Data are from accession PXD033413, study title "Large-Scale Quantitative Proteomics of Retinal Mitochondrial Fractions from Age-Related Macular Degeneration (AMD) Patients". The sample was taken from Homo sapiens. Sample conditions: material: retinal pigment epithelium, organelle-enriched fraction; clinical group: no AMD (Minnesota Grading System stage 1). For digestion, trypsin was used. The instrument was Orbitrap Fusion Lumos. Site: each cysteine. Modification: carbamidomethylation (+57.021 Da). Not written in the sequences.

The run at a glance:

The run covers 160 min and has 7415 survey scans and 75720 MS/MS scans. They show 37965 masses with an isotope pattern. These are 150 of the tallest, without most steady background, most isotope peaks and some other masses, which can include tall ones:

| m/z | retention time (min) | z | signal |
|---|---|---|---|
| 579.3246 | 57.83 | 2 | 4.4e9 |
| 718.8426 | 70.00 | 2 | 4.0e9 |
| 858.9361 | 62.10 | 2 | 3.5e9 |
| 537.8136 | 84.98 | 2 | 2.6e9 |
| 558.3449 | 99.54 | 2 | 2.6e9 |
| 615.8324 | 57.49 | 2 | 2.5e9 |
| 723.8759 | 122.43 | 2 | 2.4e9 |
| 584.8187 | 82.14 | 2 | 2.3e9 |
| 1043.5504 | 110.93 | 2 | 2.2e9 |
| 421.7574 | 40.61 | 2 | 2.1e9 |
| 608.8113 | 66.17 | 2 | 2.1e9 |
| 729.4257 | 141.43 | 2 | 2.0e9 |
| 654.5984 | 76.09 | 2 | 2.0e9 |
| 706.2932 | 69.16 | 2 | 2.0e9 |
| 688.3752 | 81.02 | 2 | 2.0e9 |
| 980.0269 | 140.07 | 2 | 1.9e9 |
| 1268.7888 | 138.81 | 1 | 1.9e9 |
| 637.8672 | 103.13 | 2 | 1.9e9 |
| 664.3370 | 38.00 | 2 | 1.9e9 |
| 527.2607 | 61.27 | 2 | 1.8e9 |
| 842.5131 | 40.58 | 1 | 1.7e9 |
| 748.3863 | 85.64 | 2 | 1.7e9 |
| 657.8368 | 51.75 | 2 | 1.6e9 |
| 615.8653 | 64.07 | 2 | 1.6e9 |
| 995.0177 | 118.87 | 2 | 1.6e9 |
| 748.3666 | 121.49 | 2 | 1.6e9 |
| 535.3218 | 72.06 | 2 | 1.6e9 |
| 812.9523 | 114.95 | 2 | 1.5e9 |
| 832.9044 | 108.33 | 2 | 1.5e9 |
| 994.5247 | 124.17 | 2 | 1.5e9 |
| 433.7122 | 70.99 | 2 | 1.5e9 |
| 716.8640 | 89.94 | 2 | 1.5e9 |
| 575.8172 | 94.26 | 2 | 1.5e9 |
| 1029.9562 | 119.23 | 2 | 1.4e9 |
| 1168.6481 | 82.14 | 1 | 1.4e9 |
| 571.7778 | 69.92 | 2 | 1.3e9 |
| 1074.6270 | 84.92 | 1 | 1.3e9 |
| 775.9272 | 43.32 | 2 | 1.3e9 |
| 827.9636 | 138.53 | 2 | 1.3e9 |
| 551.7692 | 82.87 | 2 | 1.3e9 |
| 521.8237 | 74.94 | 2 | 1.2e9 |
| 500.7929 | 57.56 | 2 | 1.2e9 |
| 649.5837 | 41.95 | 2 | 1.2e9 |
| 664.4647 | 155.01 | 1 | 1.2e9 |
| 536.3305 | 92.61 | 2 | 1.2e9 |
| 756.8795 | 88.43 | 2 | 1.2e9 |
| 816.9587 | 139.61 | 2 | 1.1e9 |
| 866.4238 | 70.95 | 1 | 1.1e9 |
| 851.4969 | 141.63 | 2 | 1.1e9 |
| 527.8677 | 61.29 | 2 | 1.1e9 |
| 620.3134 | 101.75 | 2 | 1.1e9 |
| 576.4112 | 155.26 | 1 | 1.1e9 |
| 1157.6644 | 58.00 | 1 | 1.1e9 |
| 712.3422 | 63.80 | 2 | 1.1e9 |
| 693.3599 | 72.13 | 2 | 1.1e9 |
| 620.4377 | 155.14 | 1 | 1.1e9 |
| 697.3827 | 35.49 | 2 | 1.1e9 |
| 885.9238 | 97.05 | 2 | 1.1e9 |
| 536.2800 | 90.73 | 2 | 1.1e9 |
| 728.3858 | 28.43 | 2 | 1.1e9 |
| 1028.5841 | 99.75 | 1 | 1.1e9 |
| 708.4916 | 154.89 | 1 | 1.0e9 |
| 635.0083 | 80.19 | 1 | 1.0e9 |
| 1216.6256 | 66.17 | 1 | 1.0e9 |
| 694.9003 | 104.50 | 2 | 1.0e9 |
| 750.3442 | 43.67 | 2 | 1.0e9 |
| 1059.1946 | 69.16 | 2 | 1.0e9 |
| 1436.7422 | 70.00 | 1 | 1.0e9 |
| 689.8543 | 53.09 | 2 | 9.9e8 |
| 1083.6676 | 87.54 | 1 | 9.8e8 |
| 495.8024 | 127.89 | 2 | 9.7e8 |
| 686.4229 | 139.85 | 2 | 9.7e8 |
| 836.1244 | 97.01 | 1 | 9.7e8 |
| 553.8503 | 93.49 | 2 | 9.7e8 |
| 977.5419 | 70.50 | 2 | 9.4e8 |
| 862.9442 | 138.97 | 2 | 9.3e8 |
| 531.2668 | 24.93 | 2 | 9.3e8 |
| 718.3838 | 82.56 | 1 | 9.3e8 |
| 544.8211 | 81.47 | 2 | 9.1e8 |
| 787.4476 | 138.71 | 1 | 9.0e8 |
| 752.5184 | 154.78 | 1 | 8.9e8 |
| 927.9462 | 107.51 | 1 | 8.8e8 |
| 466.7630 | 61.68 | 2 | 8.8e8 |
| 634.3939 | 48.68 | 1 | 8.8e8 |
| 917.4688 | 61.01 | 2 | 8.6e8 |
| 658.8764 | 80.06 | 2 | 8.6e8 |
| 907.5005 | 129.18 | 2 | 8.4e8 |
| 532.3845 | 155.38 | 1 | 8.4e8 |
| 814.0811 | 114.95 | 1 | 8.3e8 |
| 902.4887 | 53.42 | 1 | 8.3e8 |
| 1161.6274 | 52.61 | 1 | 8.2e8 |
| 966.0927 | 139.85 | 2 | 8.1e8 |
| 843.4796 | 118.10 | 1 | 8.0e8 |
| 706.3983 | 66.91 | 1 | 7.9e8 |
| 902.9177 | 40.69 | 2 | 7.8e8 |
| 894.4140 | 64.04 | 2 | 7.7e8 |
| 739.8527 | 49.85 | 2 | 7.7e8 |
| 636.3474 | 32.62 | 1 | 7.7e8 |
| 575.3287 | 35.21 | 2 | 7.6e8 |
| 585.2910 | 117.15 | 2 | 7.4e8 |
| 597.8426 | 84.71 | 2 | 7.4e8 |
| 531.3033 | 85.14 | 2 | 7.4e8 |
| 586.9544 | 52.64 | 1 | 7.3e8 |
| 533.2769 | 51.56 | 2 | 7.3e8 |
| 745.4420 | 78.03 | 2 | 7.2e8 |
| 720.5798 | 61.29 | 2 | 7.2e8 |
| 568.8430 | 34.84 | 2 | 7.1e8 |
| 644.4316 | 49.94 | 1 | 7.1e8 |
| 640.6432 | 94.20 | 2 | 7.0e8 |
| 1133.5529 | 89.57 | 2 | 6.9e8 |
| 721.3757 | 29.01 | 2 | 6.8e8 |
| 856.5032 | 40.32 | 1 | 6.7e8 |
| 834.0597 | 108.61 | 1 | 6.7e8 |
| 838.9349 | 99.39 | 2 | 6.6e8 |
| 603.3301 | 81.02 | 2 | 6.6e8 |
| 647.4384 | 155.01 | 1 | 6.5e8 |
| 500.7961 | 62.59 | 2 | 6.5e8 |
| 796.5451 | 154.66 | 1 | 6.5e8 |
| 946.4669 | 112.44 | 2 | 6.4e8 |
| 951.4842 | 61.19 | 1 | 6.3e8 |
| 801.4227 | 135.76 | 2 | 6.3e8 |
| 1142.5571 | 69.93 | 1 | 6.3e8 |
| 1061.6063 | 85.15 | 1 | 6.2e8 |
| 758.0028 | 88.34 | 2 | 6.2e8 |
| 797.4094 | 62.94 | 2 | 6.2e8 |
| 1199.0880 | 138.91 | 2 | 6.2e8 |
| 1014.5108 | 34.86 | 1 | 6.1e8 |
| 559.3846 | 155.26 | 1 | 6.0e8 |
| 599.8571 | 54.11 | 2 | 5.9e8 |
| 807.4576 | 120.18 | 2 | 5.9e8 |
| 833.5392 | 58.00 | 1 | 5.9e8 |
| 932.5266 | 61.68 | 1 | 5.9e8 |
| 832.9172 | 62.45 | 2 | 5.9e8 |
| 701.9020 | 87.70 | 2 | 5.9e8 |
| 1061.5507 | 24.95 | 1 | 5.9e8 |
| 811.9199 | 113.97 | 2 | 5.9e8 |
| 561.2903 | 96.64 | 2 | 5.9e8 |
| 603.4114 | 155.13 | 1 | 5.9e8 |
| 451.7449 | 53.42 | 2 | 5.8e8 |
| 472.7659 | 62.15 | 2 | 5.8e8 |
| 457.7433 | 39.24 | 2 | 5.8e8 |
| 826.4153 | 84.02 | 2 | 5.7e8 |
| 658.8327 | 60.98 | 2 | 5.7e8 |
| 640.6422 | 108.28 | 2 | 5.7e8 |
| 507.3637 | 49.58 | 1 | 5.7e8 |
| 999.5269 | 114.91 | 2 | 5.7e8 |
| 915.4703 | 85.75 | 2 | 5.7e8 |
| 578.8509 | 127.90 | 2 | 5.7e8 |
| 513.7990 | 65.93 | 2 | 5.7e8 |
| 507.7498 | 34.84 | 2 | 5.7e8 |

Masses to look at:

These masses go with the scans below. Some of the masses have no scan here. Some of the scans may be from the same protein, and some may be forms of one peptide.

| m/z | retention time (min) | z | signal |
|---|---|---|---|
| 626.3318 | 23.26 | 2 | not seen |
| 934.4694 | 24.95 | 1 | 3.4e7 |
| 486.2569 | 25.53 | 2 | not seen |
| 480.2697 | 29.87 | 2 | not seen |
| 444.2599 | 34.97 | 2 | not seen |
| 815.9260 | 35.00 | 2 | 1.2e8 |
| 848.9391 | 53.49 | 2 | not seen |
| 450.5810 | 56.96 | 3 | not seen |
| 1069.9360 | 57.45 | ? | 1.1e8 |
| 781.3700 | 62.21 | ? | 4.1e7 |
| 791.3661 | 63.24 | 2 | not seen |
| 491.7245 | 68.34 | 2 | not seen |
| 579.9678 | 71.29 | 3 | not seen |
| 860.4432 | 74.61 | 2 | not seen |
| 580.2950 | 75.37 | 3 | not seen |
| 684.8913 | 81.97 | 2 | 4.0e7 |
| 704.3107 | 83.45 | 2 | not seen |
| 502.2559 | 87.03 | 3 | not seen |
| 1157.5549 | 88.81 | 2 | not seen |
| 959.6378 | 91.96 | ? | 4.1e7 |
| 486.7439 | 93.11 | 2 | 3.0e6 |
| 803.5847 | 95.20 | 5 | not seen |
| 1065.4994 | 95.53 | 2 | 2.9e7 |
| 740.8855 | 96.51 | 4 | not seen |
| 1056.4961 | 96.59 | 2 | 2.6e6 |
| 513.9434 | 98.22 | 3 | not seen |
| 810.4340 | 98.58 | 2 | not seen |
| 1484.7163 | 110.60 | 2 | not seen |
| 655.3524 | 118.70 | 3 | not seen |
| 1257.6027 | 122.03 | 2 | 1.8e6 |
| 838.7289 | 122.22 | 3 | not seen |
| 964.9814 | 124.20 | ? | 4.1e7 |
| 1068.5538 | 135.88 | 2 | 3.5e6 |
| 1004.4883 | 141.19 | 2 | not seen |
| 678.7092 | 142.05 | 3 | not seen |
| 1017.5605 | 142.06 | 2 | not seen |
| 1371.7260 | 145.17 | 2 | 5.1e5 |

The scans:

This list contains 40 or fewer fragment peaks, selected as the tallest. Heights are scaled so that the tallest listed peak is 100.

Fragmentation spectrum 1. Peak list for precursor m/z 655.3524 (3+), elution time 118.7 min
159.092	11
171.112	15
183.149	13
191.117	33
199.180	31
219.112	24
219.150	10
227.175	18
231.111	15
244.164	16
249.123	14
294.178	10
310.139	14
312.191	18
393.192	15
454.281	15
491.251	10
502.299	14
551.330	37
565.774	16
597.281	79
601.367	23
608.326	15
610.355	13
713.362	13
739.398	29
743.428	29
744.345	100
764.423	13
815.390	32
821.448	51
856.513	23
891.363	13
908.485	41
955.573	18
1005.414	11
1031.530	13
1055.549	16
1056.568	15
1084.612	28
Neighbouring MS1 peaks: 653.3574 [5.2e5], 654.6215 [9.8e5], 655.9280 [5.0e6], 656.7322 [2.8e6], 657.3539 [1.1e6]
Top candidate: AVPLTLGQEFSGYVQQVK, highly likely
From: Fumarate hydratase, mitochondrial (FH, P07954)
Ions assigned: 171.112 [b2] | 294.178 [internal PLT-H2O] | 312.191 [internal PLT] | 502.299 [y4] | 601.367 [y5] | 610.355 [internal PLTLGQ] | 764.423 [y6] | 821.448 [y7] | 908.485 [y8] | 1055.549 [y9] | 1056.568 [b10]

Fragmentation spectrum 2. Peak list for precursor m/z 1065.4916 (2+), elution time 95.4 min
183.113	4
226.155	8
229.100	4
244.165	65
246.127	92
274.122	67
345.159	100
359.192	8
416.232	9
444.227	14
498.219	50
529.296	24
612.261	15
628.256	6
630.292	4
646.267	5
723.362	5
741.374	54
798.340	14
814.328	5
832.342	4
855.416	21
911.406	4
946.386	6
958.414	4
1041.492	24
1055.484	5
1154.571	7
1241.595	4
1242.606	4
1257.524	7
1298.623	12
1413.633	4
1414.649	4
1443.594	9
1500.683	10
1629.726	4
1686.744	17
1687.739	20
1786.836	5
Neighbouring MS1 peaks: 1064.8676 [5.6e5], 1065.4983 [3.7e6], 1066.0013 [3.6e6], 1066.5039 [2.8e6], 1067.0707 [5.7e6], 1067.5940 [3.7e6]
Top candidate: CIAVGESDGSIWNPDGIDPK, almost certain
From: Glutamate dehydrogenase 1, mitochondrial (GLUD1, P00367) (or a close relative)
Ions assigned: 226.155 [y2-H2O] | 244.165 [y2] | 246.127 [a2] | 274.122 [b2] | 345.159 [b3] | 359.192 [y3] | 416.232 [a4] | 444.227 [b4] | 498.219 [internal PDGID] | 529.296 [y5] | 630.292 [b6] | 723.362 [y7-H2O] | 741.374 [y7] | 814.328 [b8-H2O] | 832.342 [b8] | 855.416 [y8] | 1041.492 [y9] | 1154.571 [y10] | 1241.595 [y11] | 1242.606 [y11 isotope] | 1298.623 [y12] | 1413.633 [y13] | 1414.649 [y13 isotope] | 1500.683 [y14] | 1629.726 [y15] | 1686.744 [y16] | 1687.739 [y16 isotope]

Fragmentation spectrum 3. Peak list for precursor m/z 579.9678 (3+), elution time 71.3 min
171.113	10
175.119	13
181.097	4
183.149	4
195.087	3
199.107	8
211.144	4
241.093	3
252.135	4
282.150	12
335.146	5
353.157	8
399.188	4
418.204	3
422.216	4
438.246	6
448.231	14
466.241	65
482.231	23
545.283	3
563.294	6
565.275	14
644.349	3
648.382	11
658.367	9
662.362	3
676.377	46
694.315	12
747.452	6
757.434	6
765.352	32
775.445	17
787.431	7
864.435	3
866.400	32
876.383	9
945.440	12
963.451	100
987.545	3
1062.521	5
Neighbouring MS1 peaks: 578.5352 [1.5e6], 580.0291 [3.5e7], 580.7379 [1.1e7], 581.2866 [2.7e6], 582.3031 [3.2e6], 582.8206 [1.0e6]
Top candidate: HGGTIPIVPTAEFQDR, almost certain
From: Glutamate dehydrogenase 1, mitochondrial (GLUD1, P00367)
Ions assigned: 171.113 [internal PT-CO] | 175.119 [y1] | 181.097 [internal PT-H2O] | 183.149 [internal IP-CO] | 195.087 [b2] | 199.107 [internal PT] | 211.144 [internal IP] | 282.150 [b6^2+] | 335.146 [b4-H2O] | 353.157 [b4] | 399.188 [internal PTAE] | 418.204 [y3] | 438.246 [a5] | 448.231 [b5-H2O] | 466.241 [b5] | 482.231 [y8^2+] | 545.283 [b6-H2O] | 563.294 [b6] | 565.275 [y4] | 648.382 [a7] | 658.367 [b7-H2O] | 676.377 [b7] | 694.315 [y5] | 747.452 [a8] | 757.434 [b8-H2O] | 765.352 [y6] | 775.445 [b8] | 866.400 [y7] | 945.440 [y8-H2O] | 963.451 [y8] | 1062.521 [y9]

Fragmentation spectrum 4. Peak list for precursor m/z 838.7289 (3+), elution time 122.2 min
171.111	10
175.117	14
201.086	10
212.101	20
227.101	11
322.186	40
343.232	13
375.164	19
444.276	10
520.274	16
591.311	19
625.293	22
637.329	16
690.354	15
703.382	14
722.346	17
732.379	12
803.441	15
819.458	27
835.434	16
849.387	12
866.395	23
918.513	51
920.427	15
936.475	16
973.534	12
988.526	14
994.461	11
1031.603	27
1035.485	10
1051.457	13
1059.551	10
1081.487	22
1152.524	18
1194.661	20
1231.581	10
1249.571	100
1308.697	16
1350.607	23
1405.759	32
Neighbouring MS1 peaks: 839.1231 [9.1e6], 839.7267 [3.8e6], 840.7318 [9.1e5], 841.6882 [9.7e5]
Top candidate: EAEPPPVEAMLTPASQNDLSDFR, almost certain
From: Taperin (TPRN, Q4KMQ1)
Ions assigned: 175.117 [y1] | 201.086 [b2] | 227.101 [internal EP] | 322.186 [y2] | 520.274 [internal PPPVE] | 591.311 [internal PPPVEA] | 625.293 [y11^2+] | 637.329 [y5] | 849.387 [b8] | 866.395 [y7] | 920.427 [b9] | 994.461 [y8] | 1035.485 [y19-H2O^2+] | 1051.457 [b10] | 1081.487 [y9] | 1152.524 [y10] | 1231.581 [y11-H2O] | 1249.571 [y11] | 1350.607 [y12]

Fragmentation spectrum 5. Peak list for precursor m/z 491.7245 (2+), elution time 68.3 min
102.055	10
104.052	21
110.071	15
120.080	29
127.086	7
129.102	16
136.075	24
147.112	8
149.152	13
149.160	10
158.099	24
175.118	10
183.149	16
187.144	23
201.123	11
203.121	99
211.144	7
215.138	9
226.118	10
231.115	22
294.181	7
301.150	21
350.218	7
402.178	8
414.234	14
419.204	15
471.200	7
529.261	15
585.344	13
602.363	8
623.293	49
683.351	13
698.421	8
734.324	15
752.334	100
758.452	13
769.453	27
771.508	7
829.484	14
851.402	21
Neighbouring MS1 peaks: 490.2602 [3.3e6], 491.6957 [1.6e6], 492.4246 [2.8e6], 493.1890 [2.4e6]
Top candidate: MVEGFFD[Dehydrated]R, highly likely
From: Glutamate dehydrogenase 1, mitochondrial (GLUD1, P00367) (or a close relative)
Ions assigned: 102.055 [imm(E)] | 104.052 [imm(M)] | 120.080 [imm(F)] | 175.118 [y1] | 203.121 [a2] | 231.115 [b2] | 402.178 [y3-NH3] | 419.204 [y3] | 623.293 [y5] | 734.324 [y6-H2O] | 752.334 [y6] | 851.402 [y7]

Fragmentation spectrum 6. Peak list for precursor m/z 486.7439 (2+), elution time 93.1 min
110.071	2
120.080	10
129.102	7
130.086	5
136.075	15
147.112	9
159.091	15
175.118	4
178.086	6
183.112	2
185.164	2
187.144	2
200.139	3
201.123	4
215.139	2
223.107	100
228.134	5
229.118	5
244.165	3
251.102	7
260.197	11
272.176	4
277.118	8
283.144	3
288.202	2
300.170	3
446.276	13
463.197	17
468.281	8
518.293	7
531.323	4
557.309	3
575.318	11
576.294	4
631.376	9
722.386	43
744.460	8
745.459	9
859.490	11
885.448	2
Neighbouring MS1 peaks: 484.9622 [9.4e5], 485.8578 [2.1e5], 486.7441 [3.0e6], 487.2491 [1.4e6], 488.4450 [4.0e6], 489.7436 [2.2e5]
Top candidate: SYFEWLK, almost certain
From: Glutamate dehydrogenase 1, mitochondrial (GLUD1, P00367) (or a close relative)
Ions assigned: 120.080 [imm(F)] | 129.102 [y1-H2O] | 130.086 [y1-NH3] | 136.075 [imm(Y)] | 147.112 [y1] | 159.091 [imm(W)] | 223.107 [a2] | 251.102 [b2] | 260.197 [y2] | 272.176 [internal WL-CO] | 277.118 [internal FE] | 300.170 [internal WL] | 446.276 [y3] | 463.197 [internal FEW] | 557.309 [y4-H2O] | 575.318 [y4] | 722.386 [y5] | 885.448 [y6]

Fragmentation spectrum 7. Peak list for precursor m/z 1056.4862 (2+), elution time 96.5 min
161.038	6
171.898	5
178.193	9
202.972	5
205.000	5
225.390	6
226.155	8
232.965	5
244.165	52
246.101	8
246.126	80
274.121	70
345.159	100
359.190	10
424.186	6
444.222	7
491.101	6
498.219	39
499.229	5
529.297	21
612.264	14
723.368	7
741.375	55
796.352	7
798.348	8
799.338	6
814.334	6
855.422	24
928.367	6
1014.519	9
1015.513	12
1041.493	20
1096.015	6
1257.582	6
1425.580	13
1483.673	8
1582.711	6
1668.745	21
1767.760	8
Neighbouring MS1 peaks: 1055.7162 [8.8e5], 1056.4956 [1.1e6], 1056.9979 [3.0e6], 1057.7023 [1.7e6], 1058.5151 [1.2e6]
Relative to scan 2, the neutral mass is about 18.01 Da lighter. Recurring here: scan 2's b3, b4, y2, y3, y5, y7, y8 and y9. Moved by the same mass: that scan's b8 to 814.334, y16 to 1668.745.
Top candidate: CIAVGESD[Dehydrated]GSIWNPDGIDPK, about even or CIAVGES[Dehydrated]DGSIWNPDGIDPK, less likely or CIAVGESDGS[Dehydrated]IWNPDGIDPK, less likely or CIAVGE[Dehydrated]SDGSIWNPDGIDPK, less likely
The peaks do not settle the modification site.
From: Glutamate dehydrogenase 1, mitochondrial (GLUD1, P00367) (or a close relative)
Ions assigned (top candidate): 226.155 [y2-H2O] | 244.165 [y2] | 246.126 [a2] | 274.121 [b2] | 345.159 [b3] | 359.190 [y3] | 444.222 [b4] | 498.219 [internal PDGID] | 529.297 [y5] | 723.368 [y7-H2O] | 741.375 [y7] | 814.334 [b8] | 855.422 [y8] | 1041.493 [y9] | 1668.745 [y16]

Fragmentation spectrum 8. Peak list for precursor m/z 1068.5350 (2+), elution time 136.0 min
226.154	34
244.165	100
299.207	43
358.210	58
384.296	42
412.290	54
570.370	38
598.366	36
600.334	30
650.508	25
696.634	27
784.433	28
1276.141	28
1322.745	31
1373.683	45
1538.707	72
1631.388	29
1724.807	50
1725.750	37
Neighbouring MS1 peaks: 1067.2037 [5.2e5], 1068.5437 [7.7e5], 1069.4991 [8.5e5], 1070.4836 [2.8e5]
Top candidate: KGIIWGEDTLMEYLENPK, highly likely
From: Cytochrome c (CYCS, P99999)
Ions assigned: 226.154 [y2-H2O] | 244.165 [y2] | 299.207 [b3] | 358.210 [y3] | 384.296 [a4] | 412.290 [b4] | 598.366 [b5] | 600.334 [y5] | 784.433 [b7] | 1373.683 [b12] | 1538.707 [y13] | 1724.807 [y14]

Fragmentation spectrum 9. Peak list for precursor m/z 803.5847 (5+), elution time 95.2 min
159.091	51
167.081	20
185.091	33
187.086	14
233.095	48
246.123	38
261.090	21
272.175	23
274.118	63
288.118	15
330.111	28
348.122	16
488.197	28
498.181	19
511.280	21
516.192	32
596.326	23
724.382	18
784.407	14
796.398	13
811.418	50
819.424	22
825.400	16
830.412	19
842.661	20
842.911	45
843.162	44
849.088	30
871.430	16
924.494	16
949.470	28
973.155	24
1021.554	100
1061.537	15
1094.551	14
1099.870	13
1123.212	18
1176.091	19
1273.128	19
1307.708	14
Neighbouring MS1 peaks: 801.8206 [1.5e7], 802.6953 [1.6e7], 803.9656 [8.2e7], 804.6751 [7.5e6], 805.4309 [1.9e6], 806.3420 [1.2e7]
Top candidate: EMSWIADTYASTIGHYDINAHACVTGKPISQGGIHGR, highly likely
From: Glutamate dehydrogenase 1, mitochondrial (GLUD1, P00367) (or a close relative)
Ions assigned: 159.091 [imm(W)] | 233.095 [a2] | 246.123 [internal SW-CO] | 261.090 [b2] | 274.118 [internal SW] | 288.118 [internal ADT] | 330.111 [b3-H2O] | 348.122 [b3] | 511.280 [y10^2+] | 516.192 [b4-H2O] | 596.326 [y6] | 724.382 [y7] | 811.418 [y8] | 819.424 [y16^2+] | 849.088 [y24^3+] | 924.494 [y9] | 949.470 [y27^3+] | 973.155 [y28^3+] | 1021.554 [y10] | 1094.551 [y21^2+] | 1123.212 [y32^3+] | 1176.091 [y22^2+] | 1273.128 [y24^2+] | 1307.708 [y13]

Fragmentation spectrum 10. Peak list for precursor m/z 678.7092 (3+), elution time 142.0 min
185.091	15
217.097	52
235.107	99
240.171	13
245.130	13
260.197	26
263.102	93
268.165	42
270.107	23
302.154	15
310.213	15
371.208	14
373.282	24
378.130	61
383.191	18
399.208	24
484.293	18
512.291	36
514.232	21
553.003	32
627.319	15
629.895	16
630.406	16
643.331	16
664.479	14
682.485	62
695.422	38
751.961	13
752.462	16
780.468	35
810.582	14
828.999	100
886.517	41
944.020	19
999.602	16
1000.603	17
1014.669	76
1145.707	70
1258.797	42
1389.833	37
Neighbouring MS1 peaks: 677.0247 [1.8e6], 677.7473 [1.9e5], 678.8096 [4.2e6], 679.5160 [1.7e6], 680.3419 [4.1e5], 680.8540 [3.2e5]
Top candidate: FDDPGLMLMGFKPLVLLK, almost certain
From: X-ray repair cross-complementing protein 6 (XRCC6, P12956)
Ions assigned: 235.107 [a2] | 245.130 [internal LM] | 260.197 [y2] | 263.102 [b2] | 268.165 [internal PGL] | 270.107 [internal DPG] | 302.154 [internal GLM] | 310.213 [internal PLV] | 373.282 [y3] | 378.130 [b3] | 383.191 [internal DPGL] | 399.208 [internal PGLM] | 512.291 [internal PGLML] | 553.003 [y15^3+] | 629.895 [y11^2+] | 643.331 [internal PGLMLM] | 682.485 [y6] | 695.422 [y12^2+] | 751.961 [y13^2+] | 752.462 [y13^2+ isotope] | 780.468 [y14^2+] | 810.582 [y7] | 828.999 [y15^2+] | 886.517 [y16^2+] | 944.020 [y17^2+] | 1014.669 [y9] | 1145.707 [y10] | 1258.797 [y11] | 1389.833 [y12]

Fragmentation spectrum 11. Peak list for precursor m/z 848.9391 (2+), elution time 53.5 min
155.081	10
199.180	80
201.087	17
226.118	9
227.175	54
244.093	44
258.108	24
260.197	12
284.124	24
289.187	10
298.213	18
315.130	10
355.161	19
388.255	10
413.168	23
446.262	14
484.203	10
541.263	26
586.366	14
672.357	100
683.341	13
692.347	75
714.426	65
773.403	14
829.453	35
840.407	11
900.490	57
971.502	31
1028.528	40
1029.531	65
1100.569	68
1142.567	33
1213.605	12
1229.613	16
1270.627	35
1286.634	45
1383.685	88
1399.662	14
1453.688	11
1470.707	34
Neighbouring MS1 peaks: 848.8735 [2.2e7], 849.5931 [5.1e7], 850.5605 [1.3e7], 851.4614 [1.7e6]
Top candidate: IIAEGANGPTTPEADKI, almost certain
From: Glutamate dehydrogenase 1, mitochondrial (GLUD1, P00367) (or a close relative)
Ions assigned: 199.180 [a2] | 227.175 [b2] | 258.108 [internal AEG] | 260.197 [y2] | 298.213 [b3] | 413.168 [internal PEAD] | 446.262 [y4] | 541.263 [internal PEADK] | 672.357 [y6] | 773.403 [y7] | 971.502 [y9] | 1028.528 [y10] | 1142.567 [y11] | 1213.605 [y12] | 1270.627 [y13] | 1399.662 [y14] | 1453.688 [y15-NH3] | 1470.707 [y15]

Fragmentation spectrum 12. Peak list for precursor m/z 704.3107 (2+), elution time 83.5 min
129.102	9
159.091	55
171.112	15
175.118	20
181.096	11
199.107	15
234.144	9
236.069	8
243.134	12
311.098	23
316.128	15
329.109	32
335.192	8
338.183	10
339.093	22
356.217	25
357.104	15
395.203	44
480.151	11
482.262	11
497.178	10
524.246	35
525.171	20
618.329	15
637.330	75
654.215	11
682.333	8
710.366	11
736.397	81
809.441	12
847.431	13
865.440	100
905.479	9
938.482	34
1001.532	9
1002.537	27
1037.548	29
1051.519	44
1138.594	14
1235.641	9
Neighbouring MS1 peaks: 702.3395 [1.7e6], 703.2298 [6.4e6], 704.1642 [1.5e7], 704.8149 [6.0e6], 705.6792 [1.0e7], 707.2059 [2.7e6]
Top candidate: D[Dehydrated]DGSWEVIEGYR, about even or DD[Dehydrated]GSWEVIEGYR, about even or DDGS[Dehydrated]WEVIEGYR, less likely
The peaks do not settle the modification site.
From: Glutamate dehydrogenase 1, mitochondrial (GLUD1, P00367) (or a close relative)
Ions assigned (top candidate): 159.091 [imm(W)] | 175.118 [y1] | 243.134 [internal IE] | 316.128 [internal WE] | 329.109 [a4] | 338.183 [y2] | 339.093 [b4-H2O] | 357.104 [b4] | 395.203 [y3] | 524.246 [y4] | 525.171 [b5-H2O] | 637.330 [y5] | 654.215 [b6-H2O] | 736.397 [y6] | 847.431 [y7-H2O] | 865.440 [y7] | 1051.519 [y8]

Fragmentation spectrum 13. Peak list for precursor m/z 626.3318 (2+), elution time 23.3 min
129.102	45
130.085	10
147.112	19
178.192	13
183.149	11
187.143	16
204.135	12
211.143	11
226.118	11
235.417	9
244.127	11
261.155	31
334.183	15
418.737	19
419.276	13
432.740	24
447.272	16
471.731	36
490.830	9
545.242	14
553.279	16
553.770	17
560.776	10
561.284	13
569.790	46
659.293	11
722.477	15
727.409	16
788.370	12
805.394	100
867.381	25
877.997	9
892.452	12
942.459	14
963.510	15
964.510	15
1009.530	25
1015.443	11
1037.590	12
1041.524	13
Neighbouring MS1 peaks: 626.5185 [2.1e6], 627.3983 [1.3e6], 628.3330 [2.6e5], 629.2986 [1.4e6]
Top candidate: IPVHPND[Dehydrated]HVNK, highly likely
From: Fumarate hydratase, mitochondrial (FH, P07954)
Ions assigned: 129.102 [y1-H2O] | 130.085 [y1-NH3] | 147.112 [y1] | 183.149 [a2] | 211.143 [b2] | 244.127 [y2-NH3] | 261.155 [y2] | 419.276 [a4] | 447.272 [b4] | 471.731 [y8^2+] | 545.242 [internal PND[Dehydrated]HV] | 553.279 [b10^2+] | 561.284 [y10-NH3^2+] | 569.790 [y10^2+] | 659.293 [internal PND[Dehydrated]HVN] | 788.370 [y7-NH3] | 805.394 [y7] | 892.452 [b8] | 942.459 [y8] | 1041.524 [y9]

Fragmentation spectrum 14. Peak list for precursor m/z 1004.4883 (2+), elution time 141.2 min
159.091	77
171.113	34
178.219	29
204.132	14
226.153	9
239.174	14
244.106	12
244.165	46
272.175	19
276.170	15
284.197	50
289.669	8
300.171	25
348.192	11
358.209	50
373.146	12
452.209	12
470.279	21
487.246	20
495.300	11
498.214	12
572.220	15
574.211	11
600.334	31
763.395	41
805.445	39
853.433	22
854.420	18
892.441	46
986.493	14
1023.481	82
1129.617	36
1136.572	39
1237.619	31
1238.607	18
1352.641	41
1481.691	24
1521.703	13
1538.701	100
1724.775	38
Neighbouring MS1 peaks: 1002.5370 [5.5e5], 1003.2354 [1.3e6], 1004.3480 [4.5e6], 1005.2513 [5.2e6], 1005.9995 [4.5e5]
Compared with scan 8, the neutral mass is about 128.09 Da lighter. Recurring here: scan 8's y2, y3, y5, y13 and y14. Shifted by that mass: scan 8's b3 to 171.113 (b2 here), b4 to 284.197 (b3 here), b5 to 470.279 (b4 here).
Top candidate: GIIWGEDTLMEYLENPK, almost certain
From: Cytochrome c (CYCS, P99999)
Ions assigned: 159.091 [imm(W)] | 171.113 [b2] | 226.153 [y2-H2O] | 244.106 [internal WG] | 244.165 [y2] | 272.175 [internal IW-CO] | 284.197 [b3] | 300.171 [internal IW] | 358.209 [y3] | 470.279 [b4] | 487.246 [y4] | 600.334 [y5] | 763.395 [y6] | 892.441 [y7] | 1023.481 [y8] | 1136.572 [y9] | 1237.619 [y10] | 1352.641 [y11] | 1481.691 [y12] | 1538.701 [y13] | 1724.775 [y14]

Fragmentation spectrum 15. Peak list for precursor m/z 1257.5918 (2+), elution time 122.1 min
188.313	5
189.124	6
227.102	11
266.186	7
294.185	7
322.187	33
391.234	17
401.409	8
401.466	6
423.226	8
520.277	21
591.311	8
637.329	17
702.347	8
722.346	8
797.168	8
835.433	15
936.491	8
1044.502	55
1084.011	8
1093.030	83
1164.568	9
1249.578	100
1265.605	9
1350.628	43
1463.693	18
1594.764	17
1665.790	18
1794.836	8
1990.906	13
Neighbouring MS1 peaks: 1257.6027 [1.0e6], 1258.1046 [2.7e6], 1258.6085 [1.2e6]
Same neutral mass as scan 4, in a different charge state and at about the same time. Shared peaks include scan 4's y2, y5, y11 and y12.
Top candidate: EAEPPPVEAMLTPASQNDLSDFR, almost certain
From: Taperin (TPRN, Q4KMQ1)
Ions assigned: 227.102 [internal EP] | 322.187 [y2] | 391.234 [internal PPPV] | 423.226 [internal PPVE] | 520.277 [internal PPPVE] | 591.311 [internal PPPVEA] | 637.329 [y5] | 702.347 [b7-H2O] | 1044.502 [y19^2+] | 1084.011 [y20-H2O^2+] | 1093.030 [y20^2+] | 1164.568 [b11] | 1249.578 [y11] | 1265.605 [b12] | 1350.628 [y12] | 1463.693 [y13] | 1594.764 [y14] | 1665.790 [y15] | 1794.836 [y16]

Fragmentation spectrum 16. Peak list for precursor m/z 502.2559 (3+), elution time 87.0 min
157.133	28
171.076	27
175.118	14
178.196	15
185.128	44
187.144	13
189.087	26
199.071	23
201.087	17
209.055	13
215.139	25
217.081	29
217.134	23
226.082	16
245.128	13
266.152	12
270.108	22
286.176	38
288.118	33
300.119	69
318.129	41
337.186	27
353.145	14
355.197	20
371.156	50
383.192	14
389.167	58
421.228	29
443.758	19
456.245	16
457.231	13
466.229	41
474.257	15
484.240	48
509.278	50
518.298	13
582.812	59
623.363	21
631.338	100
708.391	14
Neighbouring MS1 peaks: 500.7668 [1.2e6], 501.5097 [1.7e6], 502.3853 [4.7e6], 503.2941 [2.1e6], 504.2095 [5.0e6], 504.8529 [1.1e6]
Top candidate: ENPFMLLEAERR, almost certain
From: Taperin (TPRN, Q4KMQ1)
Ions assigned: 175.118 [y1] | 226.082 [b2-H2O] | 266.152 [y4^2+] | 421.228 [y10^3+] | 443.758 [y7^2+] | 509.278 [y8^2+] | 582.812 [y9^2+] | 631.338 [y10^2+]

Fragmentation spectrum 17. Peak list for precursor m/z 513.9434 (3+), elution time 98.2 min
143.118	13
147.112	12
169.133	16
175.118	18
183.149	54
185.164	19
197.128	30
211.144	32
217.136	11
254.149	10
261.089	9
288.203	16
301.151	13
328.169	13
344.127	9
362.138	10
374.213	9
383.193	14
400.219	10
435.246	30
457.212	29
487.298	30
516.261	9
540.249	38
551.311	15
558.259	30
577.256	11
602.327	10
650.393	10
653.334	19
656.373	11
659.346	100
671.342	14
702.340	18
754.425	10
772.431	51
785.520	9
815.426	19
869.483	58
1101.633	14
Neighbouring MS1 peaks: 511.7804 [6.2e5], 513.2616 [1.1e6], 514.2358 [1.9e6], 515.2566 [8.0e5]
Top candidate: PVMETIPLGDLQAR, almost certain
From: Taperin (TPRN, Q4KMQ1)
Ions assigned: 169.133 [a2] | 175.118 [y1] | 183.149 [internal IP-CO] | 197.128 [b2] | 211.144 [internal IP] | 261.089 [internal ME] | 328.169 [b3] | 344.127 [internal MET-H2O] | 362.138 [internal MET] | 374.213 [y3] | 383.193 [internal PLGD] | 435.246 [y8^2+] | 457.212 [b4] | 487.298 [y4] | 540.249 [b5-H2O] | 558.259 [b5] | 602.327 [y5] | 653.334 [b6-H2O] | 659.346 [y6] | 671.342 [b6] | 754.425 [y7-H2O] | 772.431 [y7] | 869.483 [y8]

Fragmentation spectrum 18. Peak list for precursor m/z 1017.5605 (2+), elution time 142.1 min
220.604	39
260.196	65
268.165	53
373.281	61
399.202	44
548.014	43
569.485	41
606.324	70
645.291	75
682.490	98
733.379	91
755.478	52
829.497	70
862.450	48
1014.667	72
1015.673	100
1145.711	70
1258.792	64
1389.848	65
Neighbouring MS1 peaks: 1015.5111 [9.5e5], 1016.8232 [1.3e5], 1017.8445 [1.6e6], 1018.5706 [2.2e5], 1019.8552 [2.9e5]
The same neutral mass as scan 10, in a different charge state and at about the same time. The peaks in common include that scan's y2, y3, y6, y9, y10, y11 and y12.
Top candidate: FDDPGLMLMGFKPLVLLK, highly likely
From: X-ray repair cross-complementing protein 6 (XRCC6, P12956)
Ions assigned: 260.196 [y2] | 268.165 [internal PGL] | 373.281 [y3] | 645.291 [b6] | 682.490 [y6] | 1014.667 [y9] | 1145.711 [y10] | 1258.792 [y11] | 1389.848 [y12]

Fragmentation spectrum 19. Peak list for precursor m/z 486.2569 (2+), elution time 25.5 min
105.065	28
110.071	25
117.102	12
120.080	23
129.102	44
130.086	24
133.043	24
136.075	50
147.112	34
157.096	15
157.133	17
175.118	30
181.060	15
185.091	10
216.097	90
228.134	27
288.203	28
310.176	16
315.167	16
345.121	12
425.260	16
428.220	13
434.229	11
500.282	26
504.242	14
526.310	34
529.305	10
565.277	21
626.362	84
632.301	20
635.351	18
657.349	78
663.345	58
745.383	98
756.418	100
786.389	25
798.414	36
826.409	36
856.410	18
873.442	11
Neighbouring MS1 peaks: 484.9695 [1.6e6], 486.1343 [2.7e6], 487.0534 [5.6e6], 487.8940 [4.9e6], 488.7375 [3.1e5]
Top candidate: SQVMTHLR, almost certain
From: Amyloid-beta precursor protein (APP, P05067)
Ions assigned: 110.071 [imm(H)] | 175.118 [y1] | 216.097 [b2] | 288.203 [y2] | 315.167 [b3] | 425.260 [y3] | 434.229 [y7-NH3^2+] | 526.310 [y4] | 657.349 [y5] | 756.418 [y6]
Probably mixed in: VQLQEAER [z=2] - 228.134 [b2] | 504.242 [y4] | 632.301 [y5] | 745.383 [y6] | 873.442 [y7]

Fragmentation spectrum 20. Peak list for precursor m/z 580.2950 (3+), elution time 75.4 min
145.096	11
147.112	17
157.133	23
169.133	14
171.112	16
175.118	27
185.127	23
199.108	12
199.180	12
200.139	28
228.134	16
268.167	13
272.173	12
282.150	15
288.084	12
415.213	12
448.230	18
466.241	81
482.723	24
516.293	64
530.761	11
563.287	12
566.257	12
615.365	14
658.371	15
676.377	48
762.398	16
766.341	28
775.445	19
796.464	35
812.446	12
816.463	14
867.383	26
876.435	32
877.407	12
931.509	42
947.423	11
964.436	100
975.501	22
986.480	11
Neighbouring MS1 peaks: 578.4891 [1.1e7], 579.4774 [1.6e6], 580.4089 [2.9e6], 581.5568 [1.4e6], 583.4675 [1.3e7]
Relative to scan 3, the neutral mass is about 0.98 Da heavier. Recurring here: scan 3's b5, b6, b6^2+, b7, b8 and y1. Moved by the same mass, divided by the ion's charge: that scan's y4 to 566.257, y6 to 766.341, y7 to 867.383, y8 to 964.436, y8^2+ to 482.723.
Top candidate: HGGTIPIVPTAEFQ[Deamidated]DR, highly likely
From: Glutamate dehydrogenase 1, mitochondrial (GLUD1, P00367)
Ions assigned: 171.112 [internal PT-CO] | 175.118 [y1] | 199.108 [internal PT] | 282.150 [b6^2+] | 448.230 [b5-H2O] | 466.241 [b5] | 482.723 [y8^2+] | 563.287 [b6] | 566.257 [y4] | 658.371 [b7-H2O] | 676.377 [b7] | 766.341 [y6] | 775.445 [b8] | 867.383 [y7] | 964.436 [y8]

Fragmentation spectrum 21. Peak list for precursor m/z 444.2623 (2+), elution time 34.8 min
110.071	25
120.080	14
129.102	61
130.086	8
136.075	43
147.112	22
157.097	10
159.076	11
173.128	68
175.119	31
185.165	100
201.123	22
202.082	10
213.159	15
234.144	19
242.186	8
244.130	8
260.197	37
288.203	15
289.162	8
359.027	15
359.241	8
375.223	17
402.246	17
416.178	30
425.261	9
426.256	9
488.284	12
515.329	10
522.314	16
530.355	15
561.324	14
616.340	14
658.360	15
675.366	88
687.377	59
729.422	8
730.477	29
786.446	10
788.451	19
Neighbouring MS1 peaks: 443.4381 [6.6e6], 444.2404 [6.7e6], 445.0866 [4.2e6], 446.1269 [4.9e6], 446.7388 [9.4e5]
Top candidate: VINSVDIK, almost certain
From: WD repeat-containing protein 1 (WDR1, O75083)
Ions assigned: 129.102 [y1-H2O] | 130.086 [y1-NH3] | 147.112 [y1] | 185.165 [a2] | 213.159 [b2] | 242.186 [y2-H2O] | 260.197 [y2] | 375.223 [y3] | 416.178 [internal NSVD] | 561.324 [y5] | 675.366 [y6] | 788.451 [y7]

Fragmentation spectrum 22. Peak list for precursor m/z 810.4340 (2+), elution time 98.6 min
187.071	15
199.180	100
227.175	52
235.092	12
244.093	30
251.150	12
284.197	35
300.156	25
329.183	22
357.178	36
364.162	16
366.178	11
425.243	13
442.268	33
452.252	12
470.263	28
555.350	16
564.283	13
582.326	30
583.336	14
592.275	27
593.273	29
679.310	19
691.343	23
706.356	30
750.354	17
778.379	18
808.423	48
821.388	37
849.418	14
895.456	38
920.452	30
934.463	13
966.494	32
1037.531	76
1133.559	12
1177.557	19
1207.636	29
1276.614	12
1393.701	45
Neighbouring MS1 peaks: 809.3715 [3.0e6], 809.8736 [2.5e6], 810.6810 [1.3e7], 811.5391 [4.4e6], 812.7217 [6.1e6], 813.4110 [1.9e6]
Top candidate: unidentified

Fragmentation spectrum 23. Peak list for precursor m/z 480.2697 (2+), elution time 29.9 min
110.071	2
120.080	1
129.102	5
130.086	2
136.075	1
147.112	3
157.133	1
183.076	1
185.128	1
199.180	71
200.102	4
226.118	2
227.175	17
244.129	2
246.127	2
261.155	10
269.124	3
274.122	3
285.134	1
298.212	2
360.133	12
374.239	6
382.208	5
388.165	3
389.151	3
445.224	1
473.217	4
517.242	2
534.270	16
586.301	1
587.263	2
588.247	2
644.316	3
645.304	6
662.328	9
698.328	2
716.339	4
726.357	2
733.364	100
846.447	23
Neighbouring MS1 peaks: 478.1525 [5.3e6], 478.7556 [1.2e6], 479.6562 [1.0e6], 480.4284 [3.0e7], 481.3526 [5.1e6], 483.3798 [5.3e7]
Top candidate: IIAQCLNK, almost certain
From: NADH dehydrogenase [ubiquinone] iron-sulfur protein 2, mitochondrial (NDUFS2, O75306)
Ions assigned: 129.102 [y1-H2O] | 130.086 [y1-NH3] | 147.112 [y1] | 157.133 [internal IA-CO] | 185.128 [internal IA] | 199.180 [a2] | 200.102 [internal AQ] | 227.175 [b2] | 244.129 [y2-NH3] | 246.127 [internal CL-CO] | 261.155 [y2] | 274.122 [internal CL] | 298.212 [b3] | 360.133 [internal AQC] | 374.239 [y3] | 388.165 [internal CLN] | 473.217 [internal IAQC] | 517.242 [y4-NH3] | 534.270 [y4] | 586.301 [b5] | 645.304 [y5-NH3] | 662.328 [y5] | 716.339 [y6-NH3] | 733.364 [y6] | 846.447 [y7]

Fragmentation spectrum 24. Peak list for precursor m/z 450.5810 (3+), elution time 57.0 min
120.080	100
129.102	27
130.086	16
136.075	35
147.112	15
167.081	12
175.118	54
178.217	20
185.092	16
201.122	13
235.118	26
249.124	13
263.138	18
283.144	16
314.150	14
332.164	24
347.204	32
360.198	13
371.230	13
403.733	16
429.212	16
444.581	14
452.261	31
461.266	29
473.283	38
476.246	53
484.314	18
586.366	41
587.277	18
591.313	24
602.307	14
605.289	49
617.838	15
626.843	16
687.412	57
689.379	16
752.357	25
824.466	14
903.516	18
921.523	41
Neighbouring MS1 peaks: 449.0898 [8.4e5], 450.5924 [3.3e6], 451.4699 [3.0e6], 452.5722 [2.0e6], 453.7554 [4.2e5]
Top candidate: PPSFPHTILQGR, highly likely
From: Sushi domain-containing protein 5 (SUSD5, O60279)
Ions assigned: 120.080 [imm(F)] | 167.081 [internal PS-H2O] | 175.118 [y1] | 185.092 [internal PS] | 235.118 [internal PH] | 332.164 [b6^2+] | 360.198 [y3] | 403.733 [y7-H2O^2+] | 429.212 [b4] | 444.581 [precursor-H2O^3+] | 452.261 [y8-H2O^2+] | 461.266 [y8^2+] | 473.283 [y4] | 586.366 [y5] | 617.838 [y11-H2O^2+] | 626.843 [y11^2+] | 687.412 [y6] | 824.466 [y7] | 903.516 [y8-H2O] | 921.523 [y8]

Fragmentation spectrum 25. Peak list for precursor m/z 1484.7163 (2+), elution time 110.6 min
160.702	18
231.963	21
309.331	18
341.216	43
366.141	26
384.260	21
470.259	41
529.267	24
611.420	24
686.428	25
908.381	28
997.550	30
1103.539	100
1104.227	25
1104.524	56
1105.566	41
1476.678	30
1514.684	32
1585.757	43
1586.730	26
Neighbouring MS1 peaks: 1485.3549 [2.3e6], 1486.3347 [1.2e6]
Top candidate: NLLEVSEVEQELACQNDHSSALQNIK, about even
From: Vacuolar protein sorting-associated protein 45 (VPS45, Q9NRW7), if the peptide is right
Ions assigned: 341.216 [b3] | 470.259 [b4] | 686.428 [y6] | 997.550 [y9] | 1514.684 [y13] | 1585.757 [y14]

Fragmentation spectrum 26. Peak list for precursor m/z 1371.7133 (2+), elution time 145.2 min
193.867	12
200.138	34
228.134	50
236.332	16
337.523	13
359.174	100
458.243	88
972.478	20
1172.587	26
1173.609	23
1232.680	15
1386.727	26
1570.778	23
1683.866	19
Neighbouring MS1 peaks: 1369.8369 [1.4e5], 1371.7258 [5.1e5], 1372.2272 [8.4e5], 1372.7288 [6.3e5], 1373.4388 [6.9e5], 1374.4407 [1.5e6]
Top candidate: NIMVIPDLYLNAGGVTVSYFEWLK, highly likely
From: Glutamate dehydrogenase 1, mitochondrial (GLUD1, P00367)
Ions assigned: 200.138 [a2] | 228.134 [b2] | 359.174 [b3] | 458.243 [b4] | 972.478 [y7] | 1172.587 [y9] | 1570.778 [y14] | 1683.866 [y15]

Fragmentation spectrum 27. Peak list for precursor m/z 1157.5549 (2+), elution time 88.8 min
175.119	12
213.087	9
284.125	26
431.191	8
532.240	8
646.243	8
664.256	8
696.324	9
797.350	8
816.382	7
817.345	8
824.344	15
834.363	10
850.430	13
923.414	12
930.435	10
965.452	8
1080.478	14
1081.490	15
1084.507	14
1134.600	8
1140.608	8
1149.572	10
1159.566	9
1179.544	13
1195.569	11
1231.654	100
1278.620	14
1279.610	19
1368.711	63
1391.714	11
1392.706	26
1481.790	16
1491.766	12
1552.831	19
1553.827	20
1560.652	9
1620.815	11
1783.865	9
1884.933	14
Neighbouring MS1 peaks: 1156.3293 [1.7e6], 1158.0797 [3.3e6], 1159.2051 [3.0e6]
Top candidate: DPAFTYEVIVVDDGSKDQTSK, almost certain
From: Dolichyl-phosphate beta-glucosyltransferase (ALG5, Q9Y673)
Ions assigned: 213.087 [b2] | 284.125 [b3] | 431.191 [b4] | 532.240 [b5] | 824.344 [b7] | 850.430 [y8] | 923.414 [b8] | 965.452 [y9] | 1080.478 [y10] | 1081.490 [y10 isotope] | 1084.507 [b20^2+] | 1179.544 [y11] | 1278.620 [y12] | 1391.714 [y13]

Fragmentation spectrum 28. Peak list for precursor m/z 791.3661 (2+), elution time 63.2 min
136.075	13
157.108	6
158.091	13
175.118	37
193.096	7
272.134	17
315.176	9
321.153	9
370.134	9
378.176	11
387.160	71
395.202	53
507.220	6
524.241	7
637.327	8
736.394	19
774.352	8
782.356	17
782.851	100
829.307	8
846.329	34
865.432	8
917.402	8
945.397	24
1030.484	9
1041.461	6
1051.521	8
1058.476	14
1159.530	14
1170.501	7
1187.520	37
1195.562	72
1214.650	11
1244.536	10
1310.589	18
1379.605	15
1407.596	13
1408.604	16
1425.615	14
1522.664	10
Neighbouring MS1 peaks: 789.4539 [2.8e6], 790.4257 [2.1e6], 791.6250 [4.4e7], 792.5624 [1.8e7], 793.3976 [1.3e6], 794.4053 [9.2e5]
Top candidate: RDDGSWEVIEGYR, almost certain
From: Glutamate dehydrogenase 1, mitochondrial (GLUD1, P00367) (or a close relative)
Ions assigned: 136.075 [imm(Y)] | 157.108 [y1-H2O] | 158.091 [y1-NH3] | 175.118 [y1] | 272.134 [b2] | 321.153 [y2-NH3] | 370.134 [b3-NH3] | 378.176 [y3-NH3] | 387.160 [b3] | 395.202 [y3] | 507.220 [y4-NH3] | 524.241 [y4] | 637.327 [y5] | 736.394 [y6] | 782.356 [precursor-H2O^2+] | 782.851 [precursor-NH3^2+] | 829.307 [b7-NH3] | 846.329 [b7] | 865.432 [y7] | 917.402 [a8] | 945.397 [b8] | 1030.484 [a9] | 1041.461 [b9-NH3] | 1051.521 [y8] | 1058.476 [b9] | 1159.530 [a10] | 1170.501 [b10-NH3] | 1187.520 [b10] | 1195.562 [y10] | 1244.536 [b11] | 1310.589 [y11] | 1379.605 [a12] | 1407.596 [b12] | 1408.604 [y12-NH3] | 1425.615 [y12]

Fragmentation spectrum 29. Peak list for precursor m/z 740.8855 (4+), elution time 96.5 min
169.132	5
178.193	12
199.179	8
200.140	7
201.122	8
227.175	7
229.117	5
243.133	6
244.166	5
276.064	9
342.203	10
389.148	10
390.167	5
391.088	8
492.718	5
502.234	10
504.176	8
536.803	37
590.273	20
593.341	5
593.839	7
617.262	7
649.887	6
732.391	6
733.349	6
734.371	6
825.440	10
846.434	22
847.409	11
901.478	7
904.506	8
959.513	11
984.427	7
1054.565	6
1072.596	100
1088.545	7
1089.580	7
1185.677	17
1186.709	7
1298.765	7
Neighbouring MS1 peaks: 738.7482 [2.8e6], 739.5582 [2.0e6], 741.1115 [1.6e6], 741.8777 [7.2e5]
Top candidate: AKPYEGSILEADCDILIPAASEKQLTK, highly likely
From: Glutamate dehydrogenase 1, mitochondrial (GLUD1, P00367)
Ions assigned: 199.179 [internal IL-CO] | 200.140 [b2] | 201.122 [internal SI] | 227.175 [internal IL] | 229.117 [internal DI] | 243.133 [internal LE] | 276.064 [internal DC] | 342.203 [internal DIL] | 389.148 [internal CDI] | 390.167 [internal PYE] | 391.088 [internal DCD] | 502.234 [internal CDIL] | 504.176 [internal DCDI] | 536.803 [y10^2+] | 593.341 [y11^2+] | 593.839 [y11^2+ isotope] | 649.887 [y12^2+] | 733.349 [b7] | 846.434 [b8] | 901.478 [y16^2+] | 904.506 [y8] | 959.513 [b9] | 1072.596 [y10] | 1088.545 [b10] | 1185.677 [y11] | 1298.765 [y12]

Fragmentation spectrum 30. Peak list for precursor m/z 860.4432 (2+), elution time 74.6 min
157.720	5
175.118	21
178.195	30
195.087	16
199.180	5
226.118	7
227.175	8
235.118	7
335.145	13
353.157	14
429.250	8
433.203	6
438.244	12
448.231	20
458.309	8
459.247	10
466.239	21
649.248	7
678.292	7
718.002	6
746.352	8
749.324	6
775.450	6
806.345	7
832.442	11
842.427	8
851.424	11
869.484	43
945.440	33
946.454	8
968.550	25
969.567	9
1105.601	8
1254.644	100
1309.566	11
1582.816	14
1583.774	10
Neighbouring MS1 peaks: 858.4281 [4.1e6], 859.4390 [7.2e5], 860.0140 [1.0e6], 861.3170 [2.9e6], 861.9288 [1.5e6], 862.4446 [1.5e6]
Top candidate: HGGTIPIVPTAEFQD[Dehydrated]R, less likely or HGGTIPIVPT[Dehydrated]AEFQDR, less likely
The peaks do not settle the modification site.
From: Glutamate dehydrogenase 1, mitochondrial (GLUD1, P00367), if the peptide is right
Ions assigned (top candidate): 175.118 [y1] | 195.087 [b2] | 335.145 [b4-H2O] | 353.157 [b4] | 438.244 [a5] | 448.231 [b5-H2O] | 466.239 [b5] | 775.450 [b8] | 945.440 [y8] | 1254.644 [y11] | 1582.816 [y15]

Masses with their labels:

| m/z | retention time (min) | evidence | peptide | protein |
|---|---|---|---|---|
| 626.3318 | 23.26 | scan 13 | IPVHPND[Dehydrated]HVNK | FH |
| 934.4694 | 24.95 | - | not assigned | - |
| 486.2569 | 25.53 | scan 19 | SQVMTHLR | APP |
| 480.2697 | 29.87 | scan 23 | IIAQCLNK | NDUFS2 |
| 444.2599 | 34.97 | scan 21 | VINSVDIK | WDR1 |
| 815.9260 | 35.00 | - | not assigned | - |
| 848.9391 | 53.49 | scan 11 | IIAEGANGPTTPEADKI | GLUD1 (or a close relative) |
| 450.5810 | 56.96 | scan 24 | PPSFPHTILQGR | SUSD5 |
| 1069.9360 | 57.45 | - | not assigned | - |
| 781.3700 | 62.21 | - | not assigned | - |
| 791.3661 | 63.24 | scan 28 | RDDGSWEVIEGYR | GLUD1 (or a close relative) |
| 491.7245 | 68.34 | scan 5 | MVEGFFD[Dehydrated]R | GLUD1 (or a close relative) |
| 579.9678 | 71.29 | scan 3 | HGGTIPIVPTAEFQDR | GLUD1 |
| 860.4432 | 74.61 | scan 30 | HGGTIPIVPTAEFQD[Dehydrated]R (only a guess) | GLUD1, if the peptide is right |
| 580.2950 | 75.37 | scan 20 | HGGTIPIVPTAEFQ[Deamidated]DR | GLUD1 |
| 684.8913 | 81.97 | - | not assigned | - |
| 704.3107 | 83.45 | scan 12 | D[Dehydrated]DGSWEVIEGYR (site uncertain) | GLUD1 (or a close relative) |
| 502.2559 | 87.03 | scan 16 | ENPFMLLEAERR | TPRN |
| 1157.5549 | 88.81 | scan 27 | DPAFTYEVIVVDDGSKDQTSK | ALG5 |
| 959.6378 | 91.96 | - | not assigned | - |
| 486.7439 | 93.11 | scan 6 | SYFEWLK | GLUD1 (or a close relative) |
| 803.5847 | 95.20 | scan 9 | EMSWIADTYASTIGHYDINAHACVTGKPISQGGIHGR | GLUD1 (or a close relative) |
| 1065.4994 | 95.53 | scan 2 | CIAVGESDGSIWNPDGIDPK | GLUD1 (or a close relative) |
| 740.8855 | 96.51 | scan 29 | AKPYEGSILEADCDILIPAASEKQLTK | GLUD1 |
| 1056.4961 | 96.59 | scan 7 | CIAVGESD[Dehydrated]GSIWNPDGIDPK (site uncertain) | GLUD1 (or a close relative) |
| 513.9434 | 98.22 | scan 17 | PVMETIPLGDLQAR | TPRN |
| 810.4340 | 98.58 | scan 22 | not assigned | - |
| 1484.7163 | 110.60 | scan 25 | NLLEVSEVEQELACQNDHSSALQNIK (uncertain) | VPS45, if the peptide is right |
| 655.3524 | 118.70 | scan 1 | AVPLTLGQEFSGYVQQVK | FH |
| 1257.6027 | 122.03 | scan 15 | EAEPPPVEAMLTPASQNDLSDFR | TPRN |
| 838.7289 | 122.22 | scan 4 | EAEPPPVEAMLTPASQNDLSDFR | TPRN |
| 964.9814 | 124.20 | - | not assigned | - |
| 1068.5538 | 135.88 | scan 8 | KGIIWGEDTLMEYLENPK | CYCS |
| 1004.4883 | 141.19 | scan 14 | GIIWGEDTLMEYLENPK | CYCS |
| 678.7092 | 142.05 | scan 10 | FDDPGLMLMGFKPLVLLK | XRCC6 |
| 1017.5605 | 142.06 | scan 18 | FDDPGLMLMGFKPLVLLK | XRCC6 |
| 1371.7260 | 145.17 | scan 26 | NIMVIPDLYLNAGGVTVSYFEWLK | GLUD1 |

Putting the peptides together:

- Scans 1 and 13: 2 peptides of Fumarate hydratase, mitochondrial (FH, P07954). These scans cover residues 173-183 and 239-256 of its 510 residues.
- Scans 2, 3, 5, 6, 7, 9, 11, 12, 20, 26, 28 and 29: 10 peptides of Glutamate dehydrogenase 1, mitochondrial (GLUD1, P00367). These scans cover residues 69-76, 124-136, 232-268, 327-346, 364-390, 400-416, 421-444 and 481-496 of its 558 residues. 7 of the peptides could also come from a close relative. Scan 30 may belong here too.
- Scans 4, 15, 16 and 17: 3 peptides of Taperin (TPRN, Q4KMQ1). These scans cover residues 58-69, 305-318 and 682-704 of its 711 residues.
- Scans 8 and 14: 2 peptides of Cytochrome c (CYCS, P99999). These scans cover residues 56-73 of its 105 residues.